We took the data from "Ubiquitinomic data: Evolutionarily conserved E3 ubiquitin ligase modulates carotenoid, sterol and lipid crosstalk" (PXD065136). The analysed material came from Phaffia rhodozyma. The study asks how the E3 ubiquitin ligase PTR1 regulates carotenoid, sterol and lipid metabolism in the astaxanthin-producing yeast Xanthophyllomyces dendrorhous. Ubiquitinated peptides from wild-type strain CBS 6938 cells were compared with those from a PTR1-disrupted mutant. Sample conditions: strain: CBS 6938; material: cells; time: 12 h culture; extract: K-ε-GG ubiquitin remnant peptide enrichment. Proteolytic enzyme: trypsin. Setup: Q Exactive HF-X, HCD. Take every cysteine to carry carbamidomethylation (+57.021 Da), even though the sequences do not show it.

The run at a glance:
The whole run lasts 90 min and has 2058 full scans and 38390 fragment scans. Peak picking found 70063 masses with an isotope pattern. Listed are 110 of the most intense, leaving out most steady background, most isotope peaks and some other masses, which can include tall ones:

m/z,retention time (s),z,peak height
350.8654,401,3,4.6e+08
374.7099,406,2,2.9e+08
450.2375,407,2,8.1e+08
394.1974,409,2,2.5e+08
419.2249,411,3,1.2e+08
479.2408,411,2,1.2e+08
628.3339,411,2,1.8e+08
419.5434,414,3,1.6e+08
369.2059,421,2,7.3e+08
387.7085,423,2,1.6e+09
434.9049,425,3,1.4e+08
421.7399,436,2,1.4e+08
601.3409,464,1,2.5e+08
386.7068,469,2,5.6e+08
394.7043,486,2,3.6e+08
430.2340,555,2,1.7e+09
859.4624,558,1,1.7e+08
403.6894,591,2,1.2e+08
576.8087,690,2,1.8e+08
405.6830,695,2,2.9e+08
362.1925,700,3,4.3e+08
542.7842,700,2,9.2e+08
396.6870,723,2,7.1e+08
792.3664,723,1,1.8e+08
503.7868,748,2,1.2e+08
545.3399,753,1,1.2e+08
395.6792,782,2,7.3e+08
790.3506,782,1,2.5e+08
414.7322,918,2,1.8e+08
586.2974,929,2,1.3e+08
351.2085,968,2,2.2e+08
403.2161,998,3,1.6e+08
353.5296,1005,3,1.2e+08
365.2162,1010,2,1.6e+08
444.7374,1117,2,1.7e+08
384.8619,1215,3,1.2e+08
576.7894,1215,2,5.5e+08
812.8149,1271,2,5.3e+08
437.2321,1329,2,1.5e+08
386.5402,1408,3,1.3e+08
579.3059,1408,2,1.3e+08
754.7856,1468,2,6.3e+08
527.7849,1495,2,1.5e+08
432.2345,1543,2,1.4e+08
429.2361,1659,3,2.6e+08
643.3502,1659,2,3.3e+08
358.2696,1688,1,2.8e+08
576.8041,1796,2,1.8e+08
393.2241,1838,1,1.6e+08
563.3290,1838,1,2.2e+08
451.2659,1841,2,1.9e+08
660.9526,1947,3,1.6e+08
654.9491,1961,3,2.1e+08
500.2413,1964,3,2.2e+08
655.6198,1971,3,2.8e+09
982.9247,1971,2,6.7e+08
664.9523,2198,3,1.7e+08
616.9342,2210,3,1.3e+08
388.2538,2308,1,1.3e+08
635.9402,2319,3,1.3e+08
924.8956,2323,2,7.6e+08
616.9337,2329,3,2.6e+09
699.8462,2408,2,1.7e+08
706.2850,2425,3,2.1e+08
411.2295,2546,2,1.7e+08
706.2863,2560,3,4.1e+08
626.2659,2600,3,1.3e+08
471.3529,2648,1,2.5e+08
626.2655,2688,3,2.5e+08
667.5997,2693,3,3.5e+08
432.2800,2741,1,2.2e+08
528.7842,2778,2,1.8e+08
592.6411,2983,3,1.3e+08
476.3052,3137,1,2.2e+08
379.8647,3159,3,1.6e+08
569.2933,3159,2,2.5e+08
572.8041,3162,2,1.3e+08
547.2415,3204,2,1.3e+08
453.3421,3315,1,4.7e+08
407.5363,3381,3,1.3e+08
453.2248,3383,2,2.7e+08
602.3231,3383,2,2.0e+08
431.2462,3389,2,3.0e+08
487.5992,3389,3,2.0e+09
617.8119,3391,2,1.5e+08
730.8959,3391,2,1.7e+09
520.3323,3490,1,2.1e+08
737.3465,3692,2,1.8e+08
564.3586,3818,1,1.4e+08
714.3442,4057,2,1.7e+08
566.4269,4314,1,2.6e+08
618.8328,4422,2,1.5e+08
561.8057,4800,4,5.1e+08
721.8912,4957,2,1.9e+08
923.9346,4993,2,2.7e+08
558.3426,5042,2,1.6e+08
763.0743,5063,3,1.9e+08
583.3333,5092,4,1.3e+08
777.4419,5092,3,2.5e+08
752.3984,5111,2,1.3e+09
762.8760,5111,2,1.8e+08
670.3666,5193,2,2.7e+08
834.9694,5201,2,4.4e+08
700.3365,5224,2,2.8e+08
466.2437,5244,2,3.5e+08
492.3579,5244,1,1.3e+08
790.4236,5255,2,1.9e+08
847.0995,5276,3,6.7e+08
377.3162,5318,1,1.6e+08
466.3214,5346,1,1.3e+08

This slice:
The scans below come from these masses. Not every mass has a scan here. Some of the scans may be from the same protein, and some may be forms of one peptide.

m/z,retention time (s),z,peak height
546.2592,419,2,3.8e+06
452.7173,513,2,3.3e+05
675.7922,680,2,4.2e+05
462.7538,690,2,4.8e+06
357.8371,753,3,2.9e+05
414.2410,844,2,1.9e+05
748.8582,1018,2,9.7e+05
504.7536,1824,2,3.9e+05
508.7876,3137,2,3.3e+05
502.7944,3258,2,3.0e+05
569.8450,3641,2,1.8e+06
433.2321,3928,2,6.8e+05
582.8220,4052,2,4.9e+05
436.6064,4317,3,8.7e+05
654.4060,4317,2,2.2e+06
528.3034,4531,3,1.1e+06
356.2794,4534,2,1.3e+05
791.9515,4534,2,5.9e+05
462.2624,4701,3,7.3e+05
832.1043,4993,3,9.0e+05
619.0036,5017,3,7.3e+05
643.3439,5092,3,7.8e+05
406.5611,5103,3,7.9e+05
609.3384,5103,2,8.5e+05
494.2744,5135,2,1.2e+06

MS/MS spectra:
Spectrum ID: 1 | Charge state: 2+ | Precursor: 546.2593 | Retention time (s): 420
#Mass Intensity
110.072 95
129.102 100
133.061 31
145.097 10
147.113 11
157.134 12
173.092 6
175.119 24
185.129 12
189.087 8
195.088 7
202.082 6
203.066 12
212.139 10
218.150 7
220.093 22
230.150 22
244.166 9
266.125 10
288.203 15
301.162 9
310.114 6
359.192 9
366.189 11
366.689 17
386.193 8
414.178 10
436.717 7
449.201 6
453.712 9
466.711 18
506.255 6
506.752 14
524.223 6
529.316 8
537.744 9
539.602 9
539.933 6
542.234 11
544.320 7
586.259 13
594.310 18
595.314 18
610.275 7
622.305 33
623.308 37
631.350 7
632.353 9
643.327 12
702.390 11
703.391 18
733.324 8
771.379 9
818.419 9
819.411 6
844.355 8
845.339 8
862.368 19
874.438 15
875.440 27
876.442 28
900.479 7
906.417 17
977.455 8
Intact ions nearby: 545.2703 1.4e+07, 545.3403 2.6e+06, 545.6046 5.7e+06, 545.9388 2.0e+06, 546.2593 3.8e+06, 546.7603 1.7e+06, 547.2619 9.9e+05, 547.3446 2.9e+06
Labelled peaks: none
Match: no peptide assigned

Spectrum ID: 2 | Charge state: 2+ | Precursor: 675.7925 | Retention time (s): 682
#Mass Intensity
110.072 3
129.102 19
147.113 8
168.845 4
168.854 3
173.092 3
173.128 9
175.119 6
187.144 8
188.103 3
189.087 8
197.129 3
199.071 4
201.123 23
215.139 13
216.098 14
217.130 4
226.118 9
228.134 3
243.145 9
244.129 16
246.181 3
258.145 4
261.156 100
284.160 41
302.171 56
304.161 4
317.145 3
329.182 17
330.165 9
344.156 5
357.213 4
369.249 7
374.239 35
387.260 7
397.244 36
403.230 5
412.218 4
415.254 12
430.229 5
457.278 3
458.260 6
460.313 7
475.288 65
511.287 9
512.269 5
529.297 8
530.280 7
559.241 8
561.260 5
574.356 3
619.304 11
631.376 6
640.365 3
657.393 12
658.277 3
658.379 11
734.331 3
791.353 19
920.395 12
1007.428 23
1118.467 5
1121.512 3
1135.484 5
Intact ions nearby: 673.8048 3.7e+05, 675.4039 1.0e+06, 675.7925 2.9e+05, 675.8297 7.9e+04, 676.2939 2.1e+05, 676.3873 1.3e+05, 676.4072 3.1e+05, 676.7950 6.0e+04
Labelled peaks: 175.12 y1 | 188.10 a2 | 199.07 b2-NH3 | 216.10 b2 | 304.16 y2 | 344.16 b3 | 403.23 y3 | 559.24 y10-H2O²⁺ | 619.30 y5 | 734.33 y6 | 791.35 y7 | 920.40 y8 | 1007.43 y9 | 1118.47 y10-NH3 | 1135.48 y10
Match: TNQSEGDSEVER
Probability correct: 0.99

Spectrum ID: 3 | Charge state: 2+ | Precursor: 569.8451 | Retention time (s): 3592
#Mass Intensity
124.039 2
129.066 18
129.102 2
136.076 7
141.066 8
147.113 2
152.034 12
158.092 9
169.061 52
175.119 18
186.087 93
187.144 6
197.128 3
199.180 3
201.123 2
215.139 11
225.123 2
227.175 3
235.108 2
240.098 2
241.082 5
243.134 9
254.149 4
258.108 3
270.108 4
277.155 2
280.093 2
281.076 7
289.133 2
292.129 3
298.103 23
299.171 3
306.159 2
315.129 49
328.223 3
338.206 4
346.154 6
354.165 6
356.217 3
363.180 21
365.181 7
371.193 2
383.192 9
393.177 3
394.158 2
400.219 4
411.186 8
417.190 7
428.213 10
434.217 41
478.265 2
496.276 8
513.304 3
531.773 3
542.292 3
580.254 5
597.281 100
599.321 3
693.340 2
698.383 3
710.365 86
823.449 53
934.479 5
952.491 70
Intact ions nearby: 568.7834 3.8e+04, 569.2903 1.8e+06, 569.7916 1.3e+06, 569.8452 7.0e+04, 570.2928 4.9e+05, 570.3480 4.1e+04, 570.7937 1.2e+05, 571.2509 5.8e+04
Labelled peaks: 129.10 y1-H2O | 147.11 y1 | 187.14 a2 | 197.13 b2-H2O | 215.14 b2 | 328.22 b3 | 428.21 y5-NH3 | 542.29 y6 | 698.38 y8
Match: TIILVGPPGSGK
Probability correct: 0.90
Probable second peptide in the scan: GQELLYAGMR [z=2] - 175.12 y1 | 186.09 b2 | 306.16 y2 | 315.13 b3 | 363.18 y3 | 434.22 y4 | 597.28 y5 | 710.37 y6 | 823.45 y7 | 952.49 y8

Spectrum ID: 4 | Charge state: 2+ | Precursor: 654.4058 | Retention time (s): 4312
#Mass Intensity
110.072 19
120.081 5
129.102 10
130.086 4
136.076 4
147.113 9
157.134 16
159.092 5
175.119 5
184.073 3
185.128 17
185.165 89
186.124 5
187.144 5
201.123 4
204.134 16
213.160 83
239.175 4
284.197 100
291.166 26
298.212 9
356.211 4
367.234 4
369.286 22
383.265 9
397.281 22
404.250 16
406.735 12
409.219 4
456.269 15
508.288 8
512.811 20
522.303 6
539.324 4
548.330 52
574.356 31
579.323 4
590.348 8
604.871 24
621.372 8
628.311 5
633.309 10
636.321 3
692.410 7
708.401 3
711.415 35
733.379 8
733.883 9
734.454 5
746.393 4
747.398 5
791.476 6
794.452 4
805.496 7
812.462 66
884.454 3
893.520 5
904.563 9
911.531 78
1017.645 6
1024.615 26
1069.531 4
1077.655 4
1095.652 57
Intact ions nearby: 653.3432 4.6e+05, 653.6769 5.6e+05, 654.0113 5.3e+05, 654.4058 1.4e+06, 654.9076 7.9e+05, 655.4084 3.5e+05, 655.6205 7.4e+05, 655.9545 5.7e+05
Labelled peaks: 110.07 Imm-H | 129.10 y1-H2O | 130.09 y1-NH3 | 147.11 y1 | 157.13 LA-CO internal | 185.13 LA internal | 185.17 a2 | 186.12 y2-H2O | 201.12 VT internal | 204.13 y2 | 213.16 b2 | 284.20 b3 | 291.17 y3 | 298.21 LAI internal | 356.21 y7²⁺ | 369.29 a4 | 397.28 b4 | 404.25 y4 | 406.74 y8²⁺ | 409.22 THGI internal | 456.27 y9²⁺ | 512.81 y10²⁺ | 539.32 y11-H2O²⁺ | 548.33 y11²⁺ | 574.36 y6 | 604.87 y12²⁺ | 711.42 y7 | 734.45 b7 | 791.48 b8 | 794.45 y8-H2O | 812.46 y8 | 893.52 y9-H2O | 904.56 b9 | 911.53 y9 | 1017.65 b10 | 1024.62 y10 | 1095.65 y11
Match: VLAIVTHGILSGK
Probability correct: 0.99

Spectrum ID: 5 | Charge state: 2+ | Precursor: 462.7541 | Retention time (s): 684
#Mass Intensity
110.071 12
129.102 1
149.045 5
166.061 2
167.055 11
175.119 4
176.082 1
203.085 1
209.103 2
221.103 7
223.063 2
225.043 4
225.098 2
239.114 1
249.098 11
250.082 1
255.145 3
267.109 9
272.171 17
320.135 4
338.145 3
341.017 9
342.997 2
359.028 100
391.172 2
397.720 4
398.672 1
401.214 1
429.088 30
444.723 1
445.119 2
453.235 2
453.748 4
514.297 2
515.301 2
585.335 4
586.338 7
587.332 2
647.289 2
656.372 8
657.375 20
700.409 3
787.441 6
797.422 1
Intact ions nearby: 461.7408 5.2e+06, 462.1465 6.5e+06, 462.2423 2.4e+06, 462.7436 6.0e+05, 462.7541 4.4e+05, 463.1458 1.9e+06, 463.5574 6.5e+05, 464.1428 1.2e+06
Labelled peaks: 110.07 Imm-H | 175.12 y1 | 225.10 b2 | 453.75 prec-H2O²⁺ | 700.41 y6 | 787.44 y7
Match: HSLNVQAR
Probability correct: 0.90
Probable second peptide in the scan: EHAALEPR [z=2] - 267.11 b2 | 272.17 y2 | 338.15 b3 | 401.21 y3 | 514.30 y4 | 585.34 y5 | 656.37 y6

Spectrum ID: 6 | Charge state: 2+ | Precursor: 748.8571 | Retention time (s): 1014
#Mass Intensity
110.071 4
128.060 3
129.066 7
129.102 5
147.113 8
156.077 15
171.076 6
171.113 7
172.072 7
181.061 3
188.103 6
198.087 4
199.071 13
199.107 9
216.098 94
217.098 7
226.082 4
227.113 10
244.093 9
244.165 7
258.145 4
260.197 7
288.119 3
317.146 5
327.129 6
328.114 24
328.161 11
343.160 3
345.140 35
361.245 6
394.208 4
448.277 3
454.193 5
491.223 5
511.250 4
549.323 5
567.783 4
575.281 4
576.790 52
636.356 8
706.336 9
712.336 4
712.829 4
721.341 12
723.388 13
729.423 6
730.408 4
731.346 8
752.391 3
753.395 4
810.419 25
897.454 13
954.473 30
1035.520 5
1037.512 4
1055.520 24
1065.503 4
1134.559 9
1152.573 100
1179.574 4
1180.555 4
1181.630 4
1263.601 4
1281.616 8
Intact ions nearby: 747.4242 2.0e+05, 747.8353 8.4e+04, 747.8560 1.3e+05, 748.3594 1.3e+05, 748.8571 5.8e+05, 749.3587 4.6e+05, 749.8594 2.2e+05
Labelled peaks: 129.10 y1-H2O | 147.11 y1 | 171.11 PT-CO internal | 188.10 a2 | 198.09 b2-H2O | 199.07 b2-NH3 | 199.11 PT internal | 216.10 b2 | 226.08 NE-H2O internal | 244.09 NE internal | 260.20 y2 | 317.15 a3 | 327.13 b3-H2O | 328.11 b3-NH3 | 343.16 PTGS internal | 345.14 b3 | 361.25 y3 | 448.28 y4 | 549.32 y5 | 567.78 y12-H2O²⁺ | 576.79 y12²⁺ | 636.36 y6 | 723.39 y7 | 810.42 y8 | 897.45 y9 | 954.47 y10 | 1037.51 y11-H2O | 1055.52 y11 | 1134.56 y12-H2O | 1152.57 y12 | 1263.60 y13-H2O | 1281.62 y13
Match: TNEPTGSSSSTSTLK
Probability correct: 0.99

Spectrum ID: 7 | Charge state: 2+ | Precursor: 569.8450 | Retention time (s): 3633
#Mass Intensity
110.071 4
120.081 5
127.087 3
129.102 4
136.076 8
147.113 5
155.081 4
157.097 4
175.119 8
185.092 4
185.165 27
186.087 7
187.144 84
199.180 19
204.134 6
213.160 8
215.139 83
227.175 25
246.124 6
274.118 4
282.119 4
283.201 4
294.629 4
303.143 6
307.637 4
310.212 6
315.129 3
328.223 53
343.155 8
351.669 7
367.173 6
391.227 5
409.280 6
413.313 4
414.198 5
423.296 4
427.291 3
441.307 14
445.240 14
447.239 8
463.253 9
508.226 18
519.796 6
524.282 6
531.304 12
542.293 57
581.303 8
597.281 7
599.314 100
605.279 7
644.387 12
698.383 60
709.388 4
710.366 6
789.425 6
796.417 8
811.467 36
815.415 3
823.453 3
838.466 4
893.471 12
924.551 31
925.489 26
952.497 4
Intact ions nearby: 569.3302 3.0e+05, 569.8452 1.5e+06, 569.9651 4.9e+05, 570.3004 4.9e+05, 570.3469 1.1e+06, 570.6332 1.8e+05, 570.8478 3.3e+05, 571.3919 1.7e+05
Same precursor as scan 3. The peaks in common include scan 3's b2, b3, y1, y6 and y8.
Labelled peaks: 127.09 GP-CO internal | 129.10 y1-H2O | 147.11 y1 | 155.08 GP internal | 157.10 VG internal | 185.17 LV-CO internal | 187.14 a2 | 199.18 II-CO internal | 204.13 y2 | 213.16 LV internal | 215.14 b2 | 227.18 II internal | 310.21 b3-H2O | 328.22 b3 | 413.31 a4 | 423.30 b4-H2O | 441.31 b4 | 445.24 y5 | 524.28 y6-H2O | 542.29 y6 | 581.30 y7-H2O | 599.31 y7 | 698.38 y8 | 811.47 y9 | 924.55 y10
Match: TIILVGPPGSGK
Probability correct: 0.99
Probable second peptide in the scan: GQELLYAGMR [z=2] - 175.12 y1 | 186.09 b2 | 315.13 b3 | 597.28 y5 | 710.37 y6 | 823.45 y7 | 952.50 y8

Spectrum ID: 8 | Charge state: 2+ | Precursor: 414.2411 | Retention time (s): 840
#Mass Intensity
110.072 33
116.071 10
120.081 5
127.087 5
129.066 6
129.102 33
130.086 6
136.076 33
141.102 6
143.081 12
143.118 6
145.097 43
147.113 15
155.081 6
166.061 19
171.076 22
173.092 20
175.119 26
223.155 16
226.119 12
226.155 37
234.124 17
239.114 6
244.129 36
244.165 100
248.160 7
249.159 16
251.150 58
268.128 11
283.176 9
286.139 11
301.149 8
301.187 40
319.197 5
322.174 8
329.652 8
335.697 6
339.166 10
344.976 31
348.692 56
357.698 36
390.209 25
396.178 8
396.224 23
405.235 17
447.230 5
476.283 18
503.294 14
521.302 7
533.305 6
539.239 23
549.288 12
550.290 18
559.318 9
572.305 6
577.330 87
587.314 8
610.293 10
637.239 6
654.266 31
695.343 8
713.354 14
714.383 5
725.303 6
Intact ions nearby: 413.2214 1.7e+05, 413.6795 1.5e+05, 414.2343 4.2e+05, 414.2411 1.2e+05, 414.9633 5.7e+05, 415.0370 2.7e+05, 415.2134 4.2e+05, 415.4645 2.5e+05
Labelled peaks: 110.07 Imm-H | 175.12 y1 | 223.16 a2 | 251.15 b2 | 348.69 y6-H2O²⁺ | 357.70 y6²⁺ | 405.24 prec-H2O²⁺ | 476.28 y4 | 559.32 y5-H2O | 577.33 y5 | 714.38 y6
Match: LHTSLTR
Probability correct: 0.70

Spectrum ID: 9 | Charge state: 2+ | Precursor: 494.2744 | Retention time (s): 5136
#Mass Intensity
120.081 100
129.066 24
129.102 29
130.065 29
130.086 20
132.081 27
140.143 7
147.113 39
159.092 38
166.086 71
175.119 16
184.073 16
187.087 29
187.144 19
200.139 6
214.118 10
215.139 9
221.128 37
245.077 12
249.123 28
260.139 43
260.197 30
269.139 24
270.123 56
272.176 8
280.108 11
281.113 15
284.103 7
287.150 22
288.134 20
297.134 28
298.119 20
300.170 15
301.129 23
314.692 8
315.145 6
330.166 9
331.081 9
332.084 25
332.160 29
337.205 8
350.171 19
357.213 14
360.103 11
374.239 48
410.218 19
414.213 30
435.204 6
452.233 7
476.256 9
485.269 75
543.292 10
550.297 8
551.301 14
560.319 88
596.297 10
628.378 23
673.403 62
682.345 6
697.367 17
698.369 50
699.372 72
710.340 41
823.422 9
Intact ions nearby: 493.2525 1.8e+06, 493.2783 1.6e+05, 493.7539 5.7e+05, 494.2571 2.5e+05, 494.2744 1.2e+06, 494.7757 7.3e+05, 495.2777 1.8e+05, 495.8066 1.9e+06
Labelled peaks: 129.10 y1-H2O | 130.09 y1-NH3 | 147.11 y1 | 159.09 Imm-W | 260.20 y2 | 287.15 a2 | 297.13 b2-H2O | 298.12 b2-NH3 | 315.15 b2 | 337.21 y5²⁺ | 357.21 y3-NH3 | 374.24 y3 | 410.22 b3-H2O | 414.21 LWN internal | 485.27 prec-H2O²⁺ | 543.29 y4-NH3 | 560.32 y4 | 596.30 b4-H2O | 673.40 y5 | 710.34 b5-H2O | 823.42 b6-H2O
Match: QWLWNLK
Probability correct: 0.99

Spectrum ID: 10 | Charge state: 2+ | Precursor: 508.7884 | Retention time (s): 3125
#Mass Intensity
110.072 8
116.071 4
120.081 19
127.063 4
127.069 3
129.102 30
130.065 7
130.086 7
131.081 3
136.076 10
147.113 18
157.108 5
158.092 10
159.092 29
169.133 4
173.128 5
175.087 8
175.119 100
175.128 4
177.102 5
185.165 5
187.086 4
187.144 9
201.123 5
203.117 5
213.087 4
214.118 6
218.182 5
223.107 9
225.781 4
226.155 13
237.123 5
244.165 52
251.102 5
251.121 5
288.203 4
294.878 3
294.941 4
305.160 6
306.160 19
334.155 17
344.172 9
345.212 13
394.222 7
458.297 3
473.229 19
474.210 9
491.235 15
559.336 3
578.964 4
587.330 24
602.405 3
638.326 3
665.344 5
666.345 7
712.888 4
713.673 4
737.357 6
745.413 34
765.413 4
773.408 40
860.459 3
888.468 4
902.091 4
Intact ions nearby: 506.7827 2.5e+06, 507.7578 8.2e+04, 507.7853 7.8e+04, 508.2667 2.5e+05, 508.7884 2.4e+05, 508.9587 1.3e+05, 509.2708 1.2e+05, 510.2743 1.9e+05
Labelled peaks: 129.10 y1-H2O | 130.09 y1-NH3 | 136.08 Imm-Y | 147.11 y1 | 159.09 Imm-W | 226.16 y2-H2O | 244.17 y2 | 559.34 a5 | 587.33 b5 | 745.41 a6 | 773.41 b6 | 860.46 y7
Match: RPGLYWPK
Probability correct: 0.95

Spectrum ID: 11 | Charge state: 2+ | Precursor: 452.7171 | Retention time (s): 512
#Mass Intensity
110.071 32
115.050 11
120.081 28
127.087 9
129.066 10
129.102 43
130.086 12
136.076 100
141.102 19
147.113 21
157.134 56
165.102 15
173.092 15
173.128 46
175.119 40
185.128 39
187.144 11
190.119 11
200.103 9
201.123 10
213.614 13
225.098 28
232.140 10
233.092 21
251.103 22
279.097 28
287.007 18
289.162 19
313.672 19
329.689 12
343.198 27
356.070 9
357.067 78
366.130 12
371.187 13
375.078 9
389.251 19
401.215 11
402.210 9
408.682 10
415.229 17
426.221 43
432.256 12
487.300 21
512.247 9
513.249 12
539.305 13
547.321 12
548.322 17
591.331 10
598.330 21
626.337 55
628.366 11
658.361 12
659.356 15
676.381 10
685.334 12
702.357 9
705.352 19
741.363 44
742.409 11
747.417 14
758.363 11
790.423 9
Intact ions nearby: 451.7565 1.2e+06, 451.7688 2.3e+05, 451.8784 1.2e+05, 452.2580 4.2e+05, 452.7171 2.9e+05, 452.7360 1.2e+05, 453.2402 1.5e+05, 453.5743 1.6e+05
Labelled peaks: 110.07 Imm-H | 136.08 Imm-Y | 175.12 y1 | 251.10 a2 | 279.10 b2 | 289.16 y2 | 313.67 y5²⁺ | 366.13 b3 | 371.19 y6²⁺ | 426.22 y3 | 539.31 y4 | 626.34 y5 | 741.36 y6
Match: YDSLHNR
Probability correct: 0.99

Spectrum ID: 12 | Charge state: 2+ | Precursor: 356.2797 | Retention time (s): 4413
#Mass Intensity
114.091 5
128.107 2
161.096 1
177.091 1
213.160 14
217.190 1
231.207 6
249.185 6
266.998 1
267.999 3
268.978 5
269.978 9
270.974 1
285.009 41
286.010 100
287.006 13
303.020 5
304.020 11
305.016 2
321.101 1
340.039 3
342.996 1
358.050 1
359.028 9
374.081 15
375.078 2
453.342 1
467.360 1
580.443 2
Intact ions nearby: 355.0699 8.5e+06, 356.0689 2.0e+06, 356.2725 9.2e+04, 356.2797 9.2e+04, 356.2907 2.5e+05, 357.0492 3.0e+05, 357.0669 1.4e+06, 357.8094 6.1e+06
Labelled peaks: none
Match: no confident match

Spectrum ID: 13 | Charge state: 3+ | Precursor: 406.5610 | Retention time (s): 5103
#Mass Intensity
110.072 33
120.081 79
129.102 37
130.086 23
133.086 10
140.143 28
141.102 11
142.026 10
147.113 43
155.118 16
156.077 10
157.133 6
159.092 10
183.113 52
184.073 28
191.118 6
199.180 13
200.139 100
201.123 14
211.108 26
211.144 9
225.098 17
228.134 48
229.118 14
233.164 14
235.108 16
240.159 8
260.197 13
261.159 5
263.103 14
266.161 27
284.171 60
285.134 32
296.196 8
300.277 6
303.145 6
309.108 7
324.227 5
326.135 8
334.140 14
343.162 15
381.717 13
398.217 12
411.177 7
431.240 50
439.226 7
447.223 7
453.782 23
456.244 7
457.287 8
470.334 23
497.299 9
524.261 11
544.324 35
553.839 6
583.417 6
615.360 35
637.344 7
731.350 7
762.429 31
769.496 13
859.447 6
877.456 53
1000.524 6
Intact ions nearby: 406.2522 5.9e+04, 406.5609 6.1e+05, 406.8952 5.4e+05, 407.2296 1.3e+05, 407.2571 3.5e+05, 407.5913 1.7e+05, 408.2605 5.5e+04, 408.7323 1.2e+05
Labelled peaks: 110.07 Imm-H | 120.08 Imm-F | 129.10 y1-H2O | 130.09 y1-NH3 | 147.11 y1 | 200.14 a2 | 201.12 ID-CO internal | 211.11 b2-NH3 | 228.13 b2 | 229.12 ID internal | 233.16 LF-CO internal | 235.11 DF-CO internal | 261.16 LF internal | 263.10 DF internal | 266.16 y2-H2O | 284.17 y2 | 285.13 FH internal | 334.14 DFA internal | 343.16 NID internal | 381.72 y6²⁺ | 398.22 LFH internal | 431.24 y3 | 447.22 IDFA internal | 456.24 b4 | 544.32 y4 | 615.36 y5 | 762.43 y6 | 859.45 y7-H2O | 877.46 y7
Match: LNIDFALFHK
Probability correct: 0.99

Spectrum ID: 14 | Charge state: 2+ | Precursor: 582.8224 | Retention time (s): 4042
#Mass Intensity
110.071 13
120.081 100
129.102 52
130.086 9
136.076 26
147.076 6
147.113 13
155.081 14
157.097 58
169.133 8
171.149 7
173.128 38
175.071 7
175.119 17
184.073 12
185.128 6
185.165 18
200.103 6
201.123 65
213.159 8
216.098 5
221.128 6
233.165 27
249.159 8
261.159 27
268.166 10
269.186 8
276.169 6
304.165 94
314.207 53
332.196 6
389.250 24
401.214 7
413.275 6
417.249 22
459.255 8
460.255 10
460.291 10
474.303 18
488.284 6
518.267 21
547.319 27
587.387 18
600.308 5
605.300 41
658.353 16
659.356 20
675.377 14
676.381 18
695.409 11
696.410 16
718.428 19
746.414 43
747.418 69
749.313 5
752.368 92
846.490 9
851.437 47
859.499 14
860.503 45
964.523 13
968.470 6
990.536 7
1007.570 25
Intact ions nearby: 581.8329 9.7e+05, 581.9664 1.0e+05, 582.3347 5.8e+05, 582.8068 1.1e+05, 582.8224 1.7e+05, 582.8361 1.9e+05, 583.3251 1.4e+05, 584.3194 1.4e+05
Labelled peaks: 120.08 Imm-F | 173.13 a2 | 175.12 y1 | 201.12 b2 | 276.17 y2 | 314.21 b3 | 413.28 b4 | 518.27 y5 | 605.30 y6 | 752.37 y7 | 851.44 y8 | 964.52 y9
Match: SLLVFSGGQTR
Probability correct: 0.99

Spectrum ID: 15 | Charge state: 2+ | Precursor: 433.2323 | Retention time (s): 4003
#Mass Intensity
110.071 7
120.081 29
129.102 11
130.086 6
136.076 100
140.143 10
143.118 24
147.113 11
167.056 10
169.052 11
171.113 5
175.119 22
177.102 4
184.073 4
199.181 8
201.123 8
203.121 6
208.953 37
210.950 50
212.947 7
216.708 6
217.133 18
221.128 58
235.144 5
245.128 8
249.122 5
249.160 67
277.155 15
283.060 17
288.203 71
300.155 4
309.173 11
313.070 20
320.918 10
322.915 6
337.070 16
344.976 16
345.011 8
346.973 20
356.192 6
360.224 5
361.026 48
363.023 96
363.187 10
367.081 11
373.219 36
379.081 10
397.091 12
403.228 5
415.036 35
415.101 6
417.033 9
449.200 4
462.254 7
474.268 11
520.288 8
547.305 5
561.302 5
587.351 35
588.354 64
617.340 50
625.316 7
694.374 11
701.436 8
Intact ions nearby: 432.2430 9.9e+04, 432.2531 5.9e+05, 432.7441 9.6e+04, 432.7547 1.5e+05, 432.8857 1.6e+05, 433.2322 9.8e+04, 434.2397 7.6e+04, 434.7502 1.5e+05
Labelled peaks: 120.08 Imm-F | 175.12 y1 | 221.13 a2 | 249.12 b2 | 309.17 y5²⁺ | 356.19 y3-NH3 | 373.22 y3 | 520.29 y4 | 617.34 y5
Match: TFPFPTR
Probability correct: 0.90

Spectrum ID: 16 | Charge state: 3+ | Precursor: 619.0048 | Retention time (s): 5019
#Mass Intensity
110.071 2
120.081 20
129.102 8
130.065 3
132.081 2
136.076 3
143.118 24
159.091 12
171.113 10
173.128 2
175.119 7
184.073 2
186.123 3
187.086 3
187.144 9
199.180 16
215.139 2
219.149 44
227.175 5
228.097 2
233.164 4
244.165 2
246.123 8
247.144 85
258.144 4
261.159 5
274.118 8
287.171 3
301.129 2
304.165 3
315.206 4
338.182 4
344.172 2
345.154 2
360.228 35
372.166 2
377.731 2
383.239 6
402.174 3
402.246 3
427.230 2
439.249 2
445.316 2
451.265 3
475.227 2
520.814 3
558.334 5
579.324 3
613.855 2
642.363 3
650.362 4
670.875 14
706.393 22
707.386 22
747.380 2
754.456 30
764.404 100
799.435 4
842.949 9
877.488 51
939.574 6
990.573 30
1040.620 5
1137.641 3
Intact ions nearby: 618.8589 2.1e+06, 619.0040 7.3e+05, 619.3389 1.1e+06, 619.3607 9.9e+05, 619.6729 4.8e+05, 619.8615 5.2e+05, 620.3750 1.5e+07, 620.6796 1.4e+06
Labelled peaks: 143.12 a2 | 159.09 Imm-W | 171.11 b2 | 175.12 y1 | 258.14 b3 | 287.17 TGK internal | 301.13 GGW internal | 345.15 SWA internal | 372.17 WAGG internal | 377.73 y8²⁺ | 402.17 SWAG internal | 402.25 y4 | 520.81 y11²⁺ | 558.33 y6 | 613.86 y12²⁺ | 642.36 y13²⁺ | 670.88 y14²⁺ | 706.39 y15²⁺ | 747.38 b16-NH3²⁺ | 754.46 y8 | 799.44 y16²⁺ | 842.95 y17²⁺ | 939.57 y10 | 1040.62 y11
Match: GISWAGGWTGKPVGVGLGR
Probability correct: 0.99

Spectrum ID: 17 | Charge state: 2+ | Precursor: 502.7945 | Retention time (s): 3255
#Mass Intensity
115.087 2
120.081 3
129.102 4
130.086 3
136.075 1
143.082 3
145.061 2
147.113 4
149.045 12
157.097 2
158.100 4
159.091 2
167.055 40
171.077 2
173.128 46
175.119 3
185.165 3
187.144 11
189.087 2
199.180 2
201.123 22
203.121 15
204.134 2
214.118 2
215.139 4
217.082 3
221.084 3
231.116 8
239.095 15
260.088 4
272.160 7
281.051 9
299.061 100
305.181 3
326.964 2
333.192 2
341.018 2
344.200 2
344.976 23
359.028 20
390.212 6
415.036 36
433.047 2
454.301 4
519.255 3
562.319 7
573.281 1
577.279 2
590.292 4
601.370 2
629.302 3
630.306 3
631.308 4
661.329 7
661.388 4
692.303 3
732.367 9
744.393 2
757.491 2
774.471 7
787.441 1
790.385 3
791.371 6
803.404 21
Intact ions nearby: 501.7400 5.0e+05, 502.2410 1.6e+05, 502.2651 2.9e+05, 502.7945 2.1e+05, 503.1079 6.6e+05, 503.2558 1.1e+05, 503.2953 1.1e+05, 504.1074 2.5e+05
Labelled peaks: 129.10 y1-H2O | 130.09 y1-NH3 | 147.11 y1 | 203.12 a2 | 204.13 y2 | 231.12 b2 | 305.18 y3 | 344.20 b3 | 562.32 y6 | 661.39 y7 | 774.47 y8
Match: MVLVGTVTGK
Probability correct: 0.90
Probable second peptide in the scan: SLAAAAEGWK [z=2] - 201.12 b2 | 272.16 b3 | 333.19 y2 | 390.21 y3 | 519.26 y4 | 590.29 y5 | 661.33 y6 | 732.37 y7 | 803.40 y8

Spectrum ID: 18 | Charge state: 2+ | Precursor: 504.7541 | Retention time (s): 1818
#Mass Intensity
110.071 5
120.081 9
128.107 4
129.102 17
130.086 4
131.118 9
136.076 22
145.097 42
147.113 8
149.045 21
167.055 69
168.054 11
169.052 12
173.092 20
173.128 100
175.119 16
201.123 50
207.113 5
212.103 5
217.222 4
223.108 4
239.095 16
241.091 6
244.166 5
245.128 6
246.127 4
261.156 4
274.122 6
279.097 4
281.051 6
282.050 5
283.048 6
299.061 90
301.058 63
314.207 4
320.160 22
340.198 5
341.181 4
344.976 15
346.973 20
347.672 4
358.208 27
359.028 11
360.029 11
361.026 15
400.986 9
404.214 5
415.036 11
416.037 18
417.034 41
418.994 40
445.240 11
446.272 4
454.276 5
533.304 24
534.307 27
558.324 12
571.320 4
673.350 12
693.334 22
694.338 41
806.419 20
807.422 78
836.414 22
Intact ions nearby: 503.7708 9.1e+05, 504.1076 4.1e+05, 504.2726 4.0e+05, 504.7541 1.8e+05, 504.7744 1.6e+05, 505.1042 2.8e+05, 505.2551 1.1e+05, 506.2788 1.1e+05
Labelled peaks: 129.10 y1-H2O | 130.09 y1-NH3 | 136.08 Imm-Y | 145.10 a2 | 147.11 y1 | 173.09 b2 | 261.16 y2 | 340.20 y3-H2O | 341.18 y3-NH3 | 358.21 y3 | 445.24 y4 | 558.32 y5 | 673.35 y6 | 836.41 y7
Match: TAYDLSPNK
Probability correct: 0.99
Probable second peptide in the scan: TVLCSATVR [z=2] - 175.12 y1 | 201.12 b2 | 314.21 b3 | 446.27 y4 | 533.30 y5 | 693.33 y6 | 806.42 y7

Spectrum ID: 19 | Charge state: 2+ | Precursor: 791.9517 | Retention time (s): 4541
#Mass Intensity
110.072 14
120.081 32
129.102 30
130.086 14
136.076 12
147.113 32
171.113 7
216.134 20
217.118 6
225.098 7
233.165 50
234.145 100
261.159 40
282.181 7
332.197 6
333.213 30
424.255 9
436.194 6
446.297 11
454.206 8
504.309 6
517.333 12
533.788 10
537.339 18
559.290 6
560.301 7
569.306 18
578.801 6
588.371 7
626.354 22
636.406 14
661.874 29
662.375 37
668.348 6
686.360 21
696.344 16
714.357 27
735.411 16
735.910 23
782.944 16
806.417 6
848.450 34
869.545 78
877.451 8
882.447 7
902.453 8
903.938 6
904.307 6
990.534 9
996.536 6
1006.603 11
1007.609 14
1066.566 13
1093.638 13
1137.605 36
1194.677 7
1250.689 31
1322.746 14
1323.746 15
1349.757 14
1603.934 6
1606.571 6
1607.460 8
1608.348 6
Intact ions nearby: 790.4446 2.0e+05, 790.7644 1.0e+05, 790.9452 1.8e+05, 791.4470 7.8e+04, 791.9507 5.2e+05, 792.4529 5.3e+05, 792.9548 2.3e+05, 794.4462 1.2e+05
Labelled peaks: 110.07 Imm-H | 120.08 Imm-F | 129.10 y1-H2O | 130.09 y1-NH3 | 147.11 y1 | 216.13 y2-H2O | 217.12 y2-NH3 | 225.10 SH internal | 233.17 a2 | 234.15 y2 | 261.16 b2 | 282.18 PAL internal | 332.20 b3 | 333.21 y3 | 424.26 PALAA internal | 446.30 y4 | 517.33 y5 | 533.79 b11²⁺ | 537.34 PALAAL internal | 559.29 b6-H2O | 560.30 b12-H2O²⁺ | 569.31 b12²⁺ | 588.37 y6 | 626.35 y13²⁺ | 661.87 y14²⁺ | 662.38 y14²⁺ 13C | 686.36 a7 | 696.34 b7-H2O | 714.36 b7 | 735.41 y15²⁺ | 735.91 y15²⁺ 13C | 782.94 prec-H2O²⁺ | 869.55 y9 | 882.45 b9 | 1006.60 y10 | 1007.61 y10 13C | 1066.57 b11 | 1093.64 y11 | 1137.61 b12 | 1194.68 y12 | 1250.69 b13 | 1322.75 y14 | 1323.75 y14 13C | 1349.76 b14
Match: LFAGTSHPALAALVSK
Probability correct: 0.99

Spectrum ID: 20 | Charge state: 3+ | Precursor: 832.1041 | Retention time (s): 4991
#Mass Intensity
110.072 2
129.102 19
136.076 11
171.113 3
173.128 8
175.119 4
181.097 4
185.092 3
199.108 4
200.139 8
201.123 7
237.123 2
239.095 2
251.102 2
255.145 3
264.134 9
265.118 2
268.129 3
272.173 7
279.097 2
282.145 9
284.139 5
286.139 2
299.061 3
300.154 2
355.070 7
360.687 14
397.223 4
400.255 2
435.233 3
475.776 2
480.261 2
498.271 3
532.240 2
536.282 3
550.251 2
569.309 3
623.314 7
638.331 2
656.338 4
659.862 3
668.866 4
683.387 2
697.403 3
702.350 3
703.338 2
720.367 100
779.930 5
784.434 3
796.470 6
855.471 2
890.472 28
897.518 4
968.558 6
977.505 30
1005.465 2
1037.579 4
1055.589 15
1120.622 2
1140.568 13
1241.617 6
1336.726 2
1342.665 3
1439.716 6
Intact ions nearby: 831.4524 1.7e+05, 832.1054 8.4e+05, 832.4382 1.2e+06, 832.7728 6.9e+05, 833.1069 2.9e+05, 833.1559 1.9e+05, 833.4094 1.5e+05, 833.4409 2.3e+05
Labelled peaks: 136.08 Imm-Y | 171.11 GI internal | 173.13 a2 | 175.12 y1 | 181.10 PT-H2O internal | 185.09 SP internal | 199.11 PT internal | 200.14 AK internal | 201.12 b2 | 237.12 TY-CO internal | 251.10 YS internal | 255.15 y2-NH3 | 265.12 TY internal | 268.13 SPT-H2O internal | 272.17 y2 | 282.15 PTT-H2O internal | 284.14 PW internal | 286.14 SPT internal | 300.15 PTT internal | 360.69 y6²⁺ | 397.22 PWL internal | 400.26 b4 | 435.23 y3 | 475.78 b9-H2O²⁺ | 498.27 PWLT internal | 536.28 y4 | 550.25 PTTYS internal | 569.31 PWLTA internal | 623.31 y5 | 656.34 PWLTAS internal | 668.87 b13-H2O²⁺ | 683.39 b6 | 702.35 y6-H2O | 703.34 y6-NH3 | 720.37 y6 | 796.47 b7 | 890.47 y8 | 897.52 b8 | 968.56 b9 | 977.51 y9 | 1037.58 b10-H2O | 1055.59 b10 | 1140.57 y10 | 1241.62 y11 | 1336.73 b13-H2O | 1342.67 y12 | 1439.72 y13
Match: SLAKPWLTASPTTYSGIPSTYPR
Probability correct: 0.99

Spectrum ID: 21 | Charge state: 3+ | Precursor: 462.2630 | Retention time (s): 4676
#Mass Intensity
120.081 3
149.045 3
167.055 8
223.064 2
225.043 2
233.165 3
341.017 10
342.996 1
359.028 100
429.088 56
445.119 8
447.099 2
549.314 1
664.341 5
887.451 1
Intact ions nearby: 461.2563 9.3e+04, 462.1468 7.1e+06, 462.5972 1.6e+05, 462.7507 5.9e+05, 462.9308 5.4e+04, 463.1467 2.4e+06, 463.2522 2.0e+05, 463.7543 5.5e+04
Labelled peaks: 120.08 Imm-F | 887.45 y7
Match: ITAVIPHFPYAR
Probability correct: 0.60

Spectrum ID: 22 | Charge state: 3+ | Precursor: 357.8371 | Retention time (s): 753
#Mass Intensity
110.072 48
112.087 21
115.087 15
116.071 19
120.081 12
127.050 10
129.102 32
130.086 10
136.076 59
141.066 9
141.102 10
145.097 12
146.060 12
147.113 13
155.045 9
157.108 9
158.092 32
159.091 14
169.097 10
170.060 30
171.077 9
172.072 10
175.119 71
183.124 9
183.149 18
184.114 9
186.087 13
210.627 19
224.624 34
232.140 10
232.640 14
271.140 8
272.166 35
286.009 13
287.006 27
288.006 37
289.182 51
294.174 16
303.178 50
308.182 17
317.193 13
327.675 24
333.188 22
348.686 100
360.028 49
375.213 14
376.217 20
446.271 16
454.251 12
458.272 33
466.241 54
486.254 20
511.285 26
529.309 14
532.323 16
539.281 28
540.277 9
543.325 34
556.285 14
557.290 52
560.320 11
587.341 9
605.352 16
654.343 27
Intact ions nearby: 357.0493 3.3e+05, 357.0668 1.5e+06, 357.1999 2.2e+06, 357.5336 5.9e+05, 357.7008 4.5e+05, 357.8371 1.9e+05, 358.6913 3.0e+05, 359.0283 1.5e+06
Labelled peaks: 110.07 Imm-H | 112.09 Imm-R-NH3 | 157.11 y1-H2O | 158.09 y1-NH3 | 159.09 Imm-W | 175.12 y1 | 317.19 y3 | 454.25 y4
Match: WGGESTHAAR
Probability correct: 0.90

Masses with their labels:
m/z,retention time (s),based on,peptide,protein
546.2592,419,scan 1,unknown,-
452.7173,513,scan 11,YDSLHNR,Inositol hexakisphosphate and diphosphoinositol-pentakisphosphate kinase (A0A0F7SLM3)
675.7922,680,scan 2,TNQSEGDSEVER,Inositol hexakisphosphate and diphosphoinositol-pentakisphosphate kinase (A0A0F7SLM3)
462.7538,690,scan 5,HSLNVQAR,Inositol hexakisphosphate and diphosphoinositol-pentakisphosphate kinase (A0A0F7SLM3)
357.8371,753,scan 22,WGGESTHAAR,Inositol hexakisphosphate and diphosphoinositol-pentakisphosphate kinase (A0A0F7SLM3)
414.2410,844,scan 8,LHTSLTR (uncertain),"Signal recognition particle receptor subunit beta (A0A0F7SSQ1), if the peptide is right"
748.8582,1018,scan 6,TNEPTGSSSSTSTLK,Inositol hexakisphosphate and diphosphoinositol-pentakisphosphate kinase (A0A0F7SLM3)
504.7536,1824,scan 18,TAYDLSPNK,Ankyrin repeat protein (A0A0F7SG23)
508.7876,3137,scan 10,RPGLYWPK,Inositol hexakisphosphate and diphosphoinositol-pentakisphosphate kinase (A0A0F7SLM3)
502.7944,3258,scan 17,MVLVGTVTGK,ribose-phosphate diphosphokinase (A0A0F7SVH3)
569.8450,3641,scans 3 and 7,TIILVGPPGSGK,Signal recognition particle receptor subunit beta (A0A0F7SSQ1)
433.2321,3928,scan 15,TFPFPTR,Ankyrin repeat protein (A0A0F7SG23)
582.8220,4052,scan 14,SLLVFSGGQTR,Uncharacterized conserved protein (A0A0F7SIJ1)
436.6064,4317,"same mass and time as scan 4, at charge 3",VLAIVTHGILSGK,ribose-phosphate diphosphokinase (A0A0F7SVH3)
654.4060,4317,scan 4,VLAIVTHGILSGK,ribose-phosphate diphosphokinase (A0A0F7SVH3)
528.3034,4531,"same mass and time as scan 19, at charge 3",LFAGTSHPALAALVSK,ribose-phosphate diphosphokinase (A0A0F7SVH3)
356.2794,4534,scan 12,unknown,-
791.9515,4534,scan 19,LFAGTSHPALAALVSK,ribose-phosphate diphosphokinase (A0A0F7SVH3)
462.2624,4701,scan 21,ITAVIPHFPYAR (uncertain),"ribose-phosphate diphosphokinase (A0A0F7SVH3), if the peptide is right"
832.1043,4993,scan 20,SLAKPWLTASPTTYSGIPSTYPR,Uncharacterized conserved protein (A0A0F7SIJ1)
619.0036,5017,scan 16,GISWAGGWTGKPVGVGLGR,Signal recognition particle receptor subunit beta (A0A0F7SSQ1)
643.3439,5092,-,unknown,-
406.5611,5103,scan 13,LNIDFALFHK,ribose-phosphate diphosphokinase (A0A0F7SVH3)
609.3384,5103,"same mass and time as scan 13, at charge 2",LNIDFALFHK,ribose-phosphate diphosphokinase (A0A0F7SVH3)
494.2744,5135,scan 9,QWLWNLK,Signal recognition particle receptor subunit beta (A0A0F7SSQ1)

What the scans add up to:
- Scans 2, 5, 6, 10, 11 and 22: 6 peptides of Inositol hexakisphosphate and diphosphoinositol-pentakisphosphate kinase (A0A0F7SLM3, Phaffia rhodozyma). These scans cover residues 418-432, 568-579, 648-657, 762-769, 851-857 and 1016-1023 of its 1098 residues.
- Scans 3, 7, 9 and 16: 3 peptides of Signal recognition particle receptor subunit beta (A0A0F7SSQ1, Phaffia rhodozyma). These scans cover residues 53-64, 279-297 and 340-346 of its 346 residues. Scan 8 may belong here too.
- Scans 4, 13, 17 and 19: 4 peptides of ribose-phosphate diphosphokinase (A0A0F7SVH3, Phaffia rhodozyma). These scans cover residues 11-26, 190-199, 210-219 and 249-261 of its 329 residues. Scan 21 may belong here too.
- Scans 14 and 20: 2 peptides of Uncharacterized conserved protein (A0A0F7SIJ1, Phaffia rhodozyma). These scans cover residues 25-47 and 199-209 of its 405 residues.
- Scans 15 and 18: 2 peptides of Ankyrin repeat protein (A0A0F7SG23, Phaffia rhodozyma). These scans cover residues 309-315 and 510-518 of its 655 residues.